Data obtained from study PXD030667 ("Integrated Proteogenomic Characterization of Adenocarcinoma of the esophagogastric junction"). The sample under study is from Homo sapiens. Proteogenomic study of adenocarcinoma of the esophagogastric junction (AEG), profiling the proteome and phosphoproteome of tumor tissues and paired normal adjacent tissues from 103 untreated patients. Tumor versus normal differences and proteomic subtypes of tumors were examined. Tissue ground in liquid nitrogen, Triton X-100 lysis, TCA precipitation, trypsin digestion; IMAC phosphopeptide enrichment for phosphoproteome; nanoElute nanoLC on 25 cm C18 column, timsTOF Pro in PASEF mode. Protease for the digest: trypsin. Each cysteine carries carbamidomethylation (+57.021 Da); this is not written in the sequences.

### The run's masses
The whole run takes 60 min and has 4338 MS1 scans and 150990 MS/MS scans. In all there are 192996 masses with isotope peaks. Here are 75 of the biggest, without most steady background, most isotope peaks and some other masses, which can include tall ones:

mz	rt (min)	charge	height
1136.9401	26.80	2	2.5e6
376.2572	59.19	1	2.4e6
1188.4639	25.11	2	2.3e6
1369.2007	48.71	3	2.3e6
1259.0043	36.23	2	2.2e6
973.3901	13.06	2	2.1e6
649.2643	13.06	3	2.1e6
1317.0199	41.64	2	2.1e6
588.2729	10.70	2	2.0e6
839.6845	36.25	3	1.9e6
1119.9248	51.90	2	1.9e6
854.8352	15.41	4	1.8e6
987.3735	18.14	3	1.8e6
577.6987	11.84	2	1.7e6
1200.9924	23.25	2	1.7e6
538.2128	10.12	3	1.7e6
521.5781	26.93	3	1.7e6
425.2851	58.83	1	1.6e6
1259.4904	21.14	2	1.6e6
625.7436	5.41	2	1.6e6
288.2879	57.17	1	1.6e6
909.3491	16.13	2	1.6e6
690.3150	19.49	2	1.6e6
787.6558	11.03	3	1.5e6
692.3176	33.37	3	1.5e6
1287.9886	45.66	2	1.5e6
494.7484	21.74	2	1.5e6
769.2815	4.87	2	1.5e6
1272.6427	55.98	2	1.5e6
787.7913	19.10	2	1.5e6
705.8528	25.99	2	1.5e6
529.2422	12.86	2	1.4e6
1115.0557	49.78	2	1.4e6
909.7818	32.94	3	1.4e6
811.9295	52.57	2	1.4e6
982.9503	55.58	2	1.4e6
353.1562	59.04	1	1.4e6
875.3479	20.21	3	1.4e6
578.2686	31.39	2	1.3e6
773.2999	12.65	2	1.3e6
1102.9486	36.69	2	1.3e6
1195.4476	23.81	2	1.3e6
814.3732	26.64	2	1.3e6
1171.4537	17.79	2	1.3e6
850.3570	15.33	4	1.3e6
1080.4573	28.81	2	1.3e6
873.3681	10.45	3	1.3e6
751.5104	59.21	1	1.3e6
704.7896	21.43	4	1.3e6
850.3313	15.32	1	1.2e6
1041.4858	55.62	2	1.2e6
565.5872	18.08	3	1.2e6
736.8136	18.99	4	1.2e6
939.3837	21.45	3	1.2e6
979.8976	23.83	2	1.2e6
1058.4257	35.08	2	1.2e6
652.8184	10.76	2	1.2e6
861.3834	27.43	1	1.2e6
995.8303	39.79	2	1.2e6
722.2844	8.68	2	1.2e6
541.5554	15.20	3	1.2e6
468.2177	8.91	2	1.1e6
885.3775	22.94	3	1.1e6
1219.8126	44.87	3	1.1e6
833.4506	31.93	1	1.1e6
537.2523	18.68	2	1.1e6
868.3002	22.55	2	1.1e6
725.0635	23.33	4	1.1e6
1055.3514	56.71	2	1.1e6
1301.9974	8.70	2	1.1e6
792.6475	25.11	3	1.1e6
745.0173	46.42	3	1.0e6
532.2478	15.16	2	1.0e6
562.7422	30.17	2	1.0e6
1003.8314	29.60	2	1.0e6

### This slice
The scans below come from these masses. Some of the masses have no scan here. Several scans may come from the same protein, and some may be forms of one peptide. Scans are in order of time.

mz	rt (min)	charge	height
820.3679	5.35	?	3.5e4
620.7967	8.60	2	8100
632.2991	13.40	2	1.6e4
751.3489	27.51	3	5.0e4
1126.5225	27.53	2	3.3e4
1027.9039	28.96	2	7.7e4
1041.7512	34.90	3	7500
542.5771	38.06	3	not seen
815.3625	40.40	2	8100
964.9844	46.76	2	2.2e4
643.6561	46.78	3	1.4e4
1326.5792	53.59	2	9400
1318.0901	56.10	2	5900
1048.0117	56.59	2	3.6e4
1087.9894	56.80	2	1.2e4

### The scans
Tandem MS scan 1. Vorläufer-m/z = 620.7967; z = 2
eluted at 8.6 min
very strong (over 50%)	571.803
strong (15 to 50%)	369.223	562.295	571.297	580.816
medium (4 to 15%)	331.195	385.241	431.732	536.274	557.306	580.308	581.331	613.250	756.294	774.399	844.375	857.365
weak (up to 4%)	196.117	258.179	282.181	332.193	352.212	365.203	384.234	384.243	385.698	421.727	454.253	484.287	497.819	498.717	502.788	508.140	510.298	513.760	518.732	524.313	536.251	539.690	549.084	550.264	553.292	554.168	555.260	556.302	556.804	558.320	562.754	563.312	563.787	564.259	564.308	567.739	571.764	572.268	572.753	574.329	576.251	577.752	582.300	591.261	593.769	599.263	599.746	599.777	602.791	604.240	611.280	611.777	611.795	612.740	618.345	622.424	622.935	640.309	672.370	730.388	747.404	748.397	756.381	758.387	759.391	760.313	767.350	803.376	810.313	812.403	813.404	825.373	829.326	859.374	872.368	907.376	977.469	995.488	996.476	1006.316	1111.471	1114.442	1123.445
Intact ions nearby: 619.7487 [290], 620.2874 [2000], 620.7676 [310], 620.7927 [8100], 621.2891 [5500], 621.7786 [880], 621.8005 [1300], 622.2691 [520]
Peptide call: VQRPHSS(+79.97)PPR - 0.80; or VQRPHS(+79.97)SPPR - 0.10
The doubt is over which residue is modified.
Fragments explained for the first candidate: 369.223 = y3, 760.313 = y6, 857.365 = y7, 384.234 = b3, 618.345 = b5, 872.368 = b7, 759.391 = y7-H3PO4, 498.717 = y8-NH3++, 562.754 = y9-NH3++, 774.399 = b7-H3PO4, 844.375 = a7, 611.795 = prec-H2O++

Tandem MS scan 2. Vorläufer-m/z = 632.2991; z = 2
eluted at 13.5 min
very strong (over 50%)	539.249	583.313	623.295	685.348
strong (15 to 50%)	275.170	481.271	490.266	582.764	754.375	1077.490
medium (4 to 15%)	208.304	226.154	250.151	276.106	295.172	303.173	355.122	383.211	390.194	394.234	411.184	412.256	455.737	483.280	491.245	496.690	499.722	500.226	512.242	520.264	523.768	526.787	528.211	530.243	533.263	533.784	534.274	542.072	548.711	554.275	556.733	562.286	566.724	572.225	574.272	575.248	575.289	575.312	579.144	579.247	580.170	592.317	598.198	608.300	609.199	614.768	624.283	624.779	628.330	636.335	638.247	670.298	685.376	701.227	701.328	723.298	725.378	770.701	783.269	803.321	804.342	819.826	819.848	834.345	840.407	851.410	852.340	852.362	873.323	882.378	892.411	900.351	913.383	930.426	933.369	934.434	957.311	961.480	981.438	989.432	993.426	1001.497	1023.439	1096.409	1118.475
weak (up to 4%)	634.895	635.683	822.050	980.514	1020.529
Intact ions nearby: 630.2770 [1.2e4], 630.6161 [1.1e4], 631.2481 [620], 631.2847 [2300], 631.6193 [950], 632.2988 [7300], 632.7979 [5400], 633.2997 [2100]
Peptide call: VSPKS(+79.97)PPTDQK - 0.99
Peaks accounted for: 275.170 = y2, 390.194 = y3, 491.245 = y4, 685.348 = y6, 852.340 = y7, 1077.490 = y9, 539.249 = y9++, 582.764 = y10++, 412.256 = b4, 579.247 = b5, 989.432 = b9, 754.375 = y7-H3PO4, 834.345 = y7-H2O, 490.266 = y9-H3PO4++, 530.243 = y9-H2O++, 533.784 = y10-H3PO4++, 481.271 = b5-H3PO4, 583.313 = prec-H3PO4++, 623.295 = prec-H2O++, 226.154 = PK internal, 411.184 = PPTD internal

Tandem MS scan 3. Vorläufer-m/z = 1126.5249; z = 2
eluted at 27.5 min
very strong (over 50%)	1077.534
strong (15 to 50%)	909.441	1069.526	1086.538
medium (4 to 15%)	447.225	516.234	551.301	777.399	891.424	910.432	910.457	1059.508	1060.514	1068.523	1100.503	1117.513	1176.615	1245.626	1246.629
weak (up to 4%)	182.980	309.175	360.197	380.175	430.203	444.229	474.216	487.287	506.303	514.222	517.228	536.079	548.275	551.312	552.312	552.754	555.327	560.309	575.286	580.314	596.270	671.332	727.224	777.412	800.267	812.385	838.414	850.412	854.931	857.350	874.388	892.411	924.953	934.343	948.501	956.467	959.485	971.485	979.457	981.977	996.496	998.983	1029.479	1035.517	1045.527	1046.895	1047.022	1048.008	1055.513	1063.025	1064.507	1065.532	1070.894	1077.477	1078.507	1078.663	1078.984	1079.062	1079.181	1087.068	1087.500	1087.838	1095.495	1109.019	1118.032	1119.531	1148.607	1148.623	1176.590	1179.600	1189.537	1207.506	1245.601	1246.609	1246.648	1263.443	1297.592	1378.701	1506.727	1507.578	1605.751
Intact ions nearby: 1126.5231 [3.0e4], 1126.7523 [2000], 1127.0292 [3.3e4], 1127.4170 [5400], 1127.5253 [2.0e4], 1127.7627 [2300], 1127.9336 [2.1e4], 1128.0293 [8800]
Peptide call: GHLSRPEAQSLS(+79.97)PYTTSANR - 0.98
Peaks accounted for: 360.197 = y3, 447.225 = y4, 548.275 = y5, 812.385 = y7, 909.441 = y8, 1189.537 = y10, 1029.479 = y18++, 551.301 = b5, 777.399 = b7, 1176.615 = b11, 430.203 = y4-NH3, 891.424 = y8-H2O, 892.411 = y8-NH3, 1506.727 = y14-H3PO4, 1045.527 = b10-H2O, 1245.626 = b12-H3PO4, 1148.607 = a11, 1077.534 = prec-H3PO4++, 1117.513 = prec-H2O++, 1246.629 = b12-H3PO4 13C

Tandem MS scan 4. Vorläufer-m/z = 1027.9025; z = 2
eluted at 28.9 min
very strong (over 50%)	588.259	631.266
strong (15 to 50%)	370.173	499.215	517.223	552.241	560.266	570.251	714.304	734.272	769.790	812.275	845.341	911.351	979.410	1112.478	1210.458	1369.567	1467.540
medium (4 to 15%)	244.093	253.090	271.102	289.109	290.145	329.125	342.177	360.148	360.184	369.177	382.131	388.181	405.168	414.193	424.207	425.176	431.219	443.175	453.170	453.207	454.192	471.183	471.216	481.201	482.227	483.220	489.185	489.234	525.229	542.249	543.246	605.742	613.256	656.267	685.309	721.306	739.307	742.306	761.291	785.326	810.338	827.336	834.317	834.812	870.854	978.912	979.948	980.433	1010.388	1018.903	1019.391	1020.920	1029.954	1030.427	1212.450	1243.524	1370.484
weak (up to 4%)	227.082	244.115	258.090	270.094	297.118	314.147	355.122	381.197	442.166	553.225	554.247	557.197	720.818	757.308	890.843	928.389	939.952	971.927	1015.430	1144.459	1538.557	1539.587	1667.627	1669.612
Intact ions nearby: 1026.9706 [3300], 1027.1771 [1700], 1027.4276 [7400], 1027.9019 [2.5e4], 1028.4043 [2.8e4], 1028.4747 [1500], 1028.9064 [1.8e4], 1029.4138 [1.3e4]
Peptide call: GGSSVEAPCPSDVT(+79.97)PEDDR - 0.99
Peaks accounted for: 290.145 = y2, 405.168 = y3, 631.266 = y5, 812.275 = y6, 911.351 = y7, 1210.458 = y10, 605.742 = y10++, 1370.484 = y11, 1467.540 = y12, 734.272 = y12++, 1538.557 = y13, 769.790 = y13++, 1667.627 = y14, 834.317 = y14++, 289.109 = b4, 388.181 = b5, 517.223 = b6, 588.259 = b7, 685.309 = b8, 845.341 = b9, 1144.459 = b12, 1243.524 = b13, 613.256 = y5-H2O, 714.304 = y6-H3PO4, 928.389 = y8-H3PO4, 1015.430 = y9-H3PO4, 1112.478 = y10-H3PO4, 1369.567 = y12-H3PO4, 761.291 = y13-NH3++, 785.326 = y14-H3PO4++, 271.102 = b4-H2O, 370.173 = b5-H2O, 499.215 = b6-H2O, 570.251 = b7-H2O, 827.336 = b9-H2O, 360.184 = a5, 560.266 = a7, 978.912 = prec-H3PO4++, 1018.903 = prec-H2O++, 1019.391 = prec-NH3++, 258.090 = PC internal, 329.125 = APC internal, 557.197 = PCPSD internal, 656.267 = PCPSDV internal, 834.812 = y14++ 13C, 979.410 = prec-H3PO4++ 13C

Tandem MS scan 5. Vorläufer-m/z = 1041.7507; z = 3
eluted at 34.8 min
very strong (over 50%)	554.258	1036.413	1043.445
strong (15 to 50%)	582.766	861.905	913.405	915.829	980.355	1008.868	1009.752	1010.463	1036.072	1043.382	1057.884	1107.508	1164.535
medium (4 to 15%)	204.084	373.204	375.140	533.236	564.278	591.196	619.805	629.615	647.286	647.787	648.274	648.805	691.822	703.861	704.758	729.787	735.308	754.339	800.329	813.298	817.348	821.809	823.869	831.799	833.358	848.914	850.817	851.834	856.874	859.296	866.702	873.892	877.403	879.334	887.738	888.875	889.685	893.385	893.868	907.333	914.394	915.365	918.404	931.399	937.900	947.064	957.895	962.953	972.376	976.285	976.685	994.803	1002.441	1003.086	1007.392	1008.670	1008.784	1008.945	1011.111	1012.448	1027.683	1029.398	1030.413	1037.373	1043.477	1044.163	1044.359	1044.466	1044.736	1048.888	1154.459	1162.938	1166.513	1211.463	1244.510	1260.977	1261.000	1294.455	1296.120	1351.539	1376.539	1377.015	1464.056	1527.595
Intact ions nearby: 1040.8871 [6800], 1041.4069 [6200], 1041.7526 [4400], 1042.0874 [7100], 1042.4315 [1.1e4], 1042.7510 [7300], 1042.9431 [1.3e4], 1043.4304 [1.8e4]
Peptide call: S(+79.97)TSVDHSSTDLESTDGMEGPPPPDACPEK - 0.75; or another sequence or form - 0.25
Peaks accounted for: 373.204 = y3, 533.236 = y4, 913.405 = y8, 1010.463 = y9, 1107.508 = y10, 554.258 = y10++, 1164.535 = y11, 582.766 = y11++, 647.286 = y12++, 1527.595 = b14, 821.809 = b15++, 915.829 = b17++, 980.355 = b18++, 1008.868 = b19++, 1154.459 = b22++, 704.758 = b13-H2O++, 1036.072 = prec-NH3+++, 1036.413 = prec-NH3+++ 13C

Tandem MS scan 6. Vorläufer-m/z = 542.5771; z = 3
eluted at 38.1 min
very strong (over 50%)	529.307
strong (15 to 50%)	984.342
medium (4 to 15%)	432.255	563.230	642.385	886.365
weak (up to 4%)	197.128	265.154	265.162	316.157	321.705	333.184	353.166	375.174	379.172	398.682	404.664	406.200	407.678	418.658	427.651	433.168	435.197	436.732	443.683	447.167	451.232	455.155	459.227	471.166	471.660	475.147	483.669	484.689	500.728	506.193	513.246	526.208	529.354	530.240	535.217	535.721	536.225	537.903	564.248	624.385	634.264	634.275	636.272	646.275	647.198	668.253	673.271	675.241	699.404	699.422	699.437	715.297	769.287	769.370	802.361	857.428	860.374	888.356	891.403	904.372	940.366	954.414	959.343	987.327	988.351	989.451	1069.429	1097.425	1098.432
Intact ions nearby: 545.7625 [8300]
Peptide call: CPGPNT(+79.97)YNILPGSR - 0.50; or another sequence or form - 0.50
Peaks accounted for: 265.162 = y5++, 321.705 = y6++, 526.208 = b5, 984.342 = b8, 1097.425 = b9, 624.385 = y6-H2O, 886.365 = b8-H3PO4, 1069.429 = a9

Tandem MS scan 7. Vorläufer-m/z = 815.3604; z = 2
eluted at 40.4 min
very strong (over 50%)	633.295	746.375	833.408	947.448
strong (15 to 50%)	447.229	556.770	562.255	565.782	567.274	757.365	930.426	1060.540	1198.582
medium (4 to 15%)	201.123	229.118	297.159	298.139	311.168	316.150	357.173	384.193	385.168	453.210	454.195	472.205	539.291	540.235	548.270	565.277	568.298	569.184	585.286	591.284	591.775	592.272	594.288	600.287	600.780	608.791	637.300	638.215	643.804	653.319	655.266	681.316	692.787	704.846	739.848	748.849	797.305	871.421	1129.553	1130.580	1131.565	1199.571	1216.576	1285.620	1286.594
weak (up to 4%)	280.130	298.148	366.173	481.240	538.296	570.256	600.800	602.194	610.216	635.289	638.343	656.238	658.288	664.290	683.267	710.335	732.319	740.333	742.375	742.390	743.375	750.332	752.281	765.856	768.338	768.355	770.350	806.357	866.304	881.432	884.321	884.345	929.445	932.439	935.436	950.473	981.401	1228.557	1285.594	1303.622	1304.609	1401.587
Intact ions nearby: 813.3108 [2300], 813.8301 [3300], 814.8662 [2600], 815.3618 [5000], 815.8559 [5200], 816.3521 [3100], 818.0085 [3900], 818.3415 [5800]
Peptide call: DISSS(+79.97)LNSLADSNAR - 0.85; or DISS(+79.97)SLNSLADSNAR - 0.15
The doubt is over which residue is modified.
Fragments explained for the first candidate: 447.229 = y4, 562.255 = y5, 633.295 = y6, 746.375 = y7, 833.408 = y8, 947.448 = y9, 1060.540 = y10, 1401.587 = y13, 229.118 = b2, 316.150 = b3, 683.267 = b6, 797.305 = b7, 884.345 = b8, 929.445 = y9-H2O, 930.426 = y9-NH3, 1129.553 = y11-H3PO4, 565.277 = y11-H3PO4++, 1216.576 = y12-H3PO4, 608.791 = y12-H3PO4++, 1303.622 = y13-H3PO4, 692.787 = y13-NH3++, 748.849 = y14-H2O++, 298.139 = b3-H2O, 385.168 = b4-H2O, 472.205 = b5-H3PO4, 585.286 = b6-H3PO4, 1286.594 = b13-H3PO4, 201.123 = a2, 655.266 = a6, 806.357 = prec-H2O++

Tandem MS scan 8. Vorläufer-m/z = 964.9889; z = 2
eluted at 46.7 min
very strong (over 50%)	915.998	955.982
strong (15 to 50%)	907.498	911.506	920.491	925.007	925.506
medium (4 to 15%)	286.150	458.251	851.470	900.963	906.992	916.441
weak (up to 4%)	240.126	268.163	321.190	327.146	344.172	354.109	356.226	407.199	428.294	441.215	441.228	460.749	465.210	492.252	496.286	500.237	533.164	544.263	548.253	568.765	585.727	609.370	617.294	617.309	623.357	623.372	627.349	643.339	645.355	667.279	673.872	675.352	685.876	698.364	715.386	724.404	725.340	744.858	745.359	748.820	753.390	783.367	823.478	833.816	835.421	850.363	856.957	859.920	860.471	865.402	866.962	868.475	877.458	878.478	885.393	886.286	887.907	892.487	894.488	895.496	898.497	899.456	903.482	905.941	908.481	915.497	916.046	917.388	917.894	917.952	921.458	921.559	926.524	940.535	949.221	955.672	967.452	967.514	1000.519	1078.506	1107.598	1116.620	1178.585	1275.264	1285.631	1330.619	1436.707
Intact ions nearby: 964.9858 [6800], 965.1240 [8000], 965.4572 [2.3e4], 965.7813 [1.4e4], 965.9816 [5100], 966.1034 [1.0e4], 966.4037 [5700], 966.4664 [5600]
Peptide call: ERPLQQVS(+79.97)PVASVPWR - 0.90
Peaks accounted for: 458.251 = y3, 715.386 = y6, 911.506 = y8, 1078.506 = y9, 286.150 = b2, 496.286 = b4, 851.470 = b7, 1285.631 = b11, 344.172 = y2-NH3, 441.228 = y3-NH3, 698.364 = y6-NH3, 894.488 = y8-NH3, 920.491 = b8-H3PO4, 460.749 = b8-H3PO4++, 1116.620 = b10-H3PO4, 823.478 = a7, 915.998 = prec-H3PO4++, 955.982 = prec-H2O++, 268.163 = PVA internal

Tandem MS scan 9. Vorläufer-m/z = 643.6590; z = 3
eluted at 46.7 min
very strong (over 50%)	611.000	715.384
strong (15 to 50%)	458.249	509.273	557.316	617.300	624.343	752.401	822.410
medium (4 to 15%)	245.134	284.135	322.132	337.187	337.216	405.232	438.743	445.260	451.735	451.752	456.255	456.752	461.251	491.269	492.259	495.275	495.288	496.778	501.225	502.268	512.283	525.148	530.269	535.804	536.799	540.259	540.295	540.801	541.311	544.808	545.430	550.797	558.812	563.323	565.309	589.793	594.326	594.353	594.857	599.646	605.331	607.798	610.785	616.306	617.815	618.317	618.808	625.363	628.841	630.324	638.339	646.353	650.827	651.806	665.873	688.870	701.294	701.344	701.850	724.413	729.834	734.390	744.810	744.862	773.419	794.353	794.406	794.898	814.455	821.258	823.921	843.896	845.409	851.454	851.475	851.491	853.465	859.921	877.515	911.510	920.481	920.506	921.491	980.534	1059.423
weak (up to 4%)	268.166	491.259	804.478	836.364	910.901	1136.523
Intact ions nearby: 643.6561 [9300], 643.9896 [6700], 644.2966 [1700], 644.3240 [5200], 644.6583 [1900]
The same neutral mass as scan 8, at another charge and at about the same time. The peaks in common include that scan's b7, y3, y6 and y8.
Peptide call: ERPLQQVS(+79.97)PVASVPWR - 0.99
Peaks accounted for: 458.249 = y3, 557.316 = y4, 715.384 = y6, 814.455 = y7, 911.510 = y8, 456.255 = y8++, 822.410 = y14++, 624.343 = b5, 752.401 = b6, 851.475 = b7, 607.798 = b10++, 540.295 = y4-NH3, 980.534 = y9-H3PO4, 773.419 = y14-H3PO4++, 734.390 = b6-H2O, 920.481 = b8-H3PO4, 501.225 = b8-NH3++, 509.273 = b9-H3PO4++, 558.812 = b10-H3PO4++, 594.326 = b11-H3PO4++, 611.000 = prec-H3PO4+++, 268.166 = PVA internal, 284.135 = PW internal, 921.491 = b8-H3PO4 13C

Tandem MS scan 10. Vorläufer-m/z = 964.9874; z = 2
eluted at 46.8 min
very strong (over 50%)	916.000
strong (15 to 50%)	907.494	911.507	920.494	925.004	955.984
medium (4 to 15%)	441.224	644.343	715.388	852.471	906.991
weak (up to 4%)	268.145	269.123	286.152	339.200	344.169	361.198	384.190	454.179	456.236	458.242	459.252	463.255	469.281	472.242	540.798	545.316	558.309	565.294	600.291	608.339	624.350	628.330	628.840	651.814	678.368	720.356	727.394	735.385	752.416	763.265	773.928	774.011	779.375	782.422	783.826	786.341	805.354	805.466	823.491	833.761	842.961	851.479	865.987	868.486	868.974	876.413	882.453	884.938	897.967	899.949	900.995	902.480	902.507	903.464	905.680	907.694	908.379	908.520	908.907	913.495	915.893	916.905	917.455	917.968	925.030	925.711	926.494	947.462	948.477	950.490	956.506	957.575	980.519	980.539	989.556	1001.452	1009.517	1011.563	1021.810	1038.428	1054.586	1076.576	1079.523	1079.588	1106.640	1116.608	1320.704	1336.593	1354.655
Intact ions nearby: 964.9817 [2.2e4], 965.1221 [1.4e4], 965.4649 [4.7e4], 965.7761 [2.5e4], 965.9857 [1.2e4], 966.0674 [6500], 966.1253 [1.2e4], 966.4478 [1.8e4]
Same precursor as scan 8 and at about the same time. The peaks in common include scan 8's b2, b7, y3, y6 and y8.
Peptide call: ERPLQQVS(+79.97)PVASVPWR - 0.99
Peaks accounted for: 361.198 = y2, 458.242 = y3, 644.343 = y5, 715.388 = y6, 911.507 = y8, 286.152 = b2, 624.350 = b5, 752.416 = b6, 851.479 = b7, 344.169 = y2-NH3, 441.224 = y3-NH3, 980.539 = y9-H3PO4, 1079.588 = y10-H3PO4, 268.145 = b2-H2O, 269.123 = b2-NH3, 735.385 = b6-NH3, 920.494 = b8-H3PO4, 1001.452 = b8-NH3, 1116.608 = b10-H3PO4, 1354.655 = b12-H2O, 916.000 = prec-H3PO4++, 955.984 = prec-H2O++, 339.200 = PLQ internal

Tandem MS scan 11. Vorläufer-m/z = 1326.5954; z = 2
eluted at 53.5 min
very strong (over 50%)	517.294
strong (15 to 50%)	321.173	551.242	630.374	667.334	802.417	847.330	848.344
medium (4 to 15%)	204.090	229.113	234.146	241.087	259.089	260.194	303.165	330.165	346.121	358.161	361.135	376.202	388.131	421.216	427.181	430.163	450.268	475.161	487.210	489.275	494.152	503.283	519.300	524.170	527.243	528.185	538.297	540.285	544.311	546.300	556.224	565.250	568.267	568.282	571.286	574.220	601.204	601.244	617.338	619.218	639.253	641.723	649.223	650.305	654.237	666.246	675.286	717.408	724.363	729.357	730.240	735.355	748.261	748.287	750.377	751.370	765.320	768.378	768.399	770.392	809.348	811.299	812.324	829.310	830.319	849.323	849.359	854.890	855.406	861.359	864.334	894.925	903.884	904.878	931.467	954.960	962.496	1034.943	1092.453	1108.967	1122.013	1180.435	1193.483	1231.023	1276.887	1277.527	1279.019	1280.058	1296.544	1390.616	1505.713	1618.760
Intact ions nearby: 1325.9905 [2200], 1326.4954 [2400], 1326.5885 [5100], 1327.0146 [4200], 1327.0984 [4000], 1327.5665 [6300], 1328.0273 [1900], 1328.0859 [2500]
Peptide call: QLS(+79.97)QEVTPADLECGLEGQAGSVQR - 0.90
Peaks accounted for: 489.275 = y4, 546.300 = y5, 617.338 = y6, 802.417 = y8, 931.467 = y9, 1390.616 = y13, 1618.760 = y15, 666.246 = b5, 765.320 = b6, 568.267 = b5-H3PO4, 649.223 = b5-NH3, 667.334 = b6-H3PO4, 748.287 = b6-NH3, 768.399 = b7-H3PO4, 848.344 = b7-H2O, 849.323 = b7-NH3

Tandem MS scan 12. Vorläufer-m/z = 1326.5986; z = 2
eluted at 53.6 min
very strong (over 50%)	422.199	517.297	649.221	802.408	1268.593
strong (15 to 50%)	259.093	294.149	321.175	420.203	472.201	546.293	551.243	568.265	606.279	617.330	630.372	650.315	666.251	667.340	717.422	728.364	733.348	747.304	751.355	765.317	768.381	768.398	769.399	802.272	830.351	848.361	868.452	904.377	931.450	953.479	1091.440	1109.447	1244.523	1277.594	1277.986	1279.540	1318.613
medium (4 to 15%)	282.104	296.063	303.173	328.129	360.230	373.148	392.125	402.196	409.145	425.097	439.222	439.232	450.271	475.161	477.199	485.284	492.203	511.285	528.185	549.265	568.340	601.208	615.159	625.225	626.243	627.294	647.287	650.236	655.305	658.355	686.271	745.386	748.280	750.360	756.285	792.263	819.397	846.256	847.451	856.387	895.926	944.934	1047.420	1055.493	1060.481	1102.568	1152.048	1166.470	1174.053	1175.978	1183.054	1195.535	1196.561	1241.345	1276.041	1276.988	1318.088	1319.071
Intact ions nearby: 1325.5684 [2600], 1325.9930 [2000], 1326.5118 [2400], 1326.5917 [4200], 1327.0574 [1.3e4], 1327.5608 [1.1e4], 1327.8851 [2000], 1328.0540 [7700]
The same precursor as scan 11 and at about the same time. The peaks in common include that scan's b6, y5, y6, y8 and y9.
Peptide call: QLS(+79.97)QEVTPADLECGLEGQAGSVQR - 0.90
Peaks accounted for: 303.173 = y2, 546.293 = y5, 617.330 = y6, 745.386 = y7, 802.408 = y8, 931.450 = y9, 409.145 = b3, 765.317 = b6, 728.364 = y7-NH3, 439.232 = b4-H3PO4, 568.265 = b5-H3PO4, 649.221 = b5-NH3, 667.340 = b6-H3PO4, 747.304 = b6-H2O, 748.280 = b6-NH3, 768.381 = b7-H3PO4, 1277.594 = prec-H3PO4++, 1318.088 = prec-NH3++, 686.271 = PADLEC internal

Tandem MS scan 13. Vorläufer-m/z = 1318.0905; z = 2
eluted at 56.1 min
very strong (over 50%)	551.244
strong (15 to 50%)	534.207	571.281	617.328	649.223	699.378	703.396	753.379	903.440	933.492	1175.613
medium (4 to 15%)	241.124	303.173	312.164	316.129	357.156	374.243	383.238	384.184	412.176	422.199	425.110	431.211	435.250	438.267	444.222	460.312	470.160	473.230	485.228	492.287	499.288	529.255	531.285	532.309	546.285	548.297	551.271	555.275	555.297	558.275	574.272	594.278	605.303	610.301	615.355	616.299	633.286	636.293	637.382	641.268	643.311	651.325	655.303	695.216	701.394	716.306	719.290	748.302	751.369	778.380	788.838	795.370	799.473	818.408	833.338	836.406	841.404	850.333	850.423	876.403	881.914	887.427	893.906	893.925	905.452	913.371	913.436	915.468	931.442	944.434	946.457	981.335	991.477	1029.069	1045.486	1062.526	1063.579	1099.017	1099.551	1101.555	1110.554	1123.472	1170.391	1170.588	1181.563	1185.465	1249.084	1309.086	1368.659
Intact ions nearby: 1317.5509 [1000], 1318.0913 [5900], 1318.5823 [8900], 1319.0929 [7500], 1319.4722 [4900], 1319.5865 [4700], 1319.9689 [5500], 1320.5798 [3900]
Relative to scan 11, the neutral mass is about 17.01 Da lighter. Recurring here: scan 11's y6. Moved by the same mass: that scan's b5 to 649.223, b6 to 748.302.
Peptide call: (-17.03)-QLS(+79.97)QEVTPADLECGLEGQAGSVQR - 0.85; or another sequence or form - 0.15
Peaks accounted for: 303.173 = y2, 546.285 = y5, 617.328 = y6, 931.442 = y9, 1101.555 = y11, 893.925 = y17++, 944.434 = y18++, 649.223 = b5, 748.302 = b6, 913.436 = y9-H2O, 836.406 = y16-H2O++, 422.199 = b4-H3PO4, 551.244 = b5-H3PO4, 751.369 = b7-H3PO4, 1309.086 = prec-H2O++

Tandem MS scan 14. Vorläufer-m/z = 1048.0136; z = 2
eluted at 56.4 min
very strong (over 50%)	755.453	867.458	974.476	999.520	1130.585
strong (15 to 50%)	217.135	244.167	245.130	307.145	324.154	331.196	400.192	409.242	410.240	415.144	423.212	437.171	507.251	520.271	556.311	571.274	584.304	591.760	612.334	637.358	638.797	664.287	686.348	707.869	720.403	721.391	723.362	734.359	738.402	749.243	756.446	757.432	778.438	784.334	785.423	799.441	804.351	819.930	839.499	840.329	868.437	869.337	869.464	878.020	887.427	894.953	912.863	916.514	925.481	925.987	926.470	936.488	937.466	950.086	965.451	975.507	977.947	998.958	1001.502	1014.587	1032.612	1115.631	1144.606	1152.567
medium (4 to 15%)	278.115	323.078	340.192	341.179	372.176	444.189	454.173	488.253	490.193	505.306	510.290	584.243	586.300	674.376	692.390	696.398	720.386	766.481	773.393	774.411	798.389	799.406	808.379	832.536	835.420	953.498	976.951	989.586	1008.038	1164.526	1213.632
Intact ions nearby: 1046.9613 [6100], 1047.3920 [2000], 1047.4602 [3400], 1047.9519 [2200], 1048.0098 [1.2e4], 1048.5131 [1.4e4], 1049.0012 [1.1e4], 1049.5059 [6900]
Peptide call: FPPEITVT(+79.97)PPT(+79.97)PTLLSPK - 0.45; or FPPEIT(+79.97)VTPPT(+79.97)PTLLSPK - 0.35; or FPPEITVT(+79.97)PPTPTLLS(+79.97)PK - 0.05; or FPPEIT(+79.97)VTPPTPTLLS(+79.97)PK - 0.05
The doubt is over which residue is modified.
Fragments explained for the first candidate: 244.167 = y2, 331.196 = y3, 755.453 = y7, 936.488 = y8, 1130.585 = y10, 974.476 = y17++, 245.130 = b2, 584.304 = b5, 965.451 = b8, 1032.612 = y10-H3PO4, 1213.632 = y11-H3PO4, 868.437 = y15-H2O++, 925.481 = y17-H3PO4++, 867.458 = b8-H3PO4, 217.135 = a2, 556.311 = a5, 324.154 = PPE internal, 637.358 = PPEITV internal, 925.987 = y17-H3PO4++ 13C

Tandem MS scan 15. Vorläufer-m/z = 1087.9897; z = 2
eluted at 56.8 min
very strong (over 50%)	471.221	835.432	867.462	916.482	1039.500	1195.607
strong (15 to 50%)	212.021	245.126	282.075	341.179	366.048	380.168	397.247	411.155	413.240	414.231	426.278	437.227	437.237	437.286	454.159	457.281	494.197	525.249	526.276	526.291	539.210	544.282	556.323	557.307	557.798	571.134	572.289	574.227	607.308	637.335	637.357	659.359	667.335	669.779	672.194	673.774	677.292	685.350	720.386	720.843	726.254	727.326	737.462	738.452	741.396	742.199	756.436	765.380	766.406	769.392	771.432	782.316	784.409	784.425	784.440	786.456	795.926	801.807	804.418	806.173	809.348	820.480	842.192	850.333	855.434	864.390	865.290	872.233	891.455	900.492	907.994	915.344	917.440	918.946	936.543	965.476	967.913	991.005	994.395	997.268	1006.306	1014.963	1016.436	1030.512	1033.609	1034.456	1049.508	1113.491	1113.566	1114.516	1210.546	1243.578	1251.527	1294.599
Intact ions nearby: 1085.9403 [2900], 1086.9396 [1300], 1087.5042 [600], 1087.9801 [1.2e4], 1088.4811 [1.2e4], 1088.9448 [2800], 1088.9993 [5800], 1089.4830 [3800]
Peptide call: FPPEITVT(+79.97)PPT(+79.97)PTLLS(+79.97)PK - 0.85; or FPPEIT(+79.97)VTPPT(+79.97)PTLLS(+79.97)PK - 0.10
The doubt is over which residue is modified.
Fragments explained for the first candidate: 411.155 = y3, 637.335 = y5, 835.432 = y7, 1016.436 = y8, 1113.491 = y9, 1210.546 = y10, 245.126 = b2, 471.221 = b4, 685.350 = b6, 784.425 = b7, 737.462 = y7-H3PO4, 965.476 = y17-H3PO4++, 667.335 = b6-H2O, 766.406 = b7-H2O, 867.462 = b8-H3PO4, 437.237 = PPEI internal, 574.227 = PPT(+79.97)PT internal, 637.357 = PPEITV internal

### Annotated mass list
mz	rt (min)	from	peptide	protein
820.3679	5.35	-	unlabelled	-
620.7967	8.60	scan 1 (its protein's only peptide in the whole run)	VQRPHSS(+79.97)PPR (site uncertain)	TCP11L1 (rests on one peptide)
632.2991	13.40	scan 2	VSPKS(+79.97)PPTDQK	KIAA1671
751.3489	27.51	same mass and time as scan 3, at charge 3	GHLSRPEAQSLS(+79.97)PYTTSANR	MTA2
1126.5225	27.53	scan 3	GHLSRPEAQSLS(+79.97)PYTTSANR	MTA2
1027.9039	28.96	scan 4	GGSSVEAPCPSDVT(+79.97)PEDDR	KIAA1671
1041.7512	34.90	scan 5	S(+79.97)TSVDHSSTDLESTDGMEGPPPPDACPEK (uncertain)	KIAA1671, if the peptide is right
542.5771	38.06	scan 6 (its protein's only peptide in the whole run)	CPGPNT(+79.97)YNILPGSR (uncertain)	STPG3, if the peptide is right (rests on one peptide)
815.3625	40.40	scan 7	DISSS(+79.97)LNSLADSNAR (site uncertain)	MTA2
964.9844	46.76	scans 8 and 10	ERPLQQVS(+79.97)PVASVPWR	KIAA1671
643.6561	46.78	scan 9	ERPLQQVS(+79.97)PVASVPWR	KIAA1671
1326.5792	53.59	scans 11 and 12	QLS(+79.97)QEVTPADLECGLEGQAGSVQR	KIAA1671
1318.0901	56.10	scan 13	(-17.03)-QLS(+79.97)QEVTPADLECGLEGQAGSVQR	KIAA1671
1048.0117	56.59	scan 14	FPPEITVT(+79.97)PPT(+79.97)PTLLSPK (site uncertain)	CABIN1
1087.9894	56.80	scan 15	FPPEITVT(+79.97)PPT(+79.97)PTLLS(+79.97)PK (site uncertain)	CABIN1

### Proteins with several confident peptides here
- Scans 2, 4, 8, 9, 10, 11, 12 and 13: 4 peptides of Uncharacterized protein KIAA1671 (KIAA1671, Q9BY89). These scans cover residues 587-605, 772-795, 1362-1372 and 1481-1496 of its 1806 residues. Scan 5 may belong here too.
- Scans 3 and 7: 2 peptides of Metastasis-associated protein MTA2 (MTA2, O94776). These scans cover residues 50-64 and 424-443 of its 668 residues.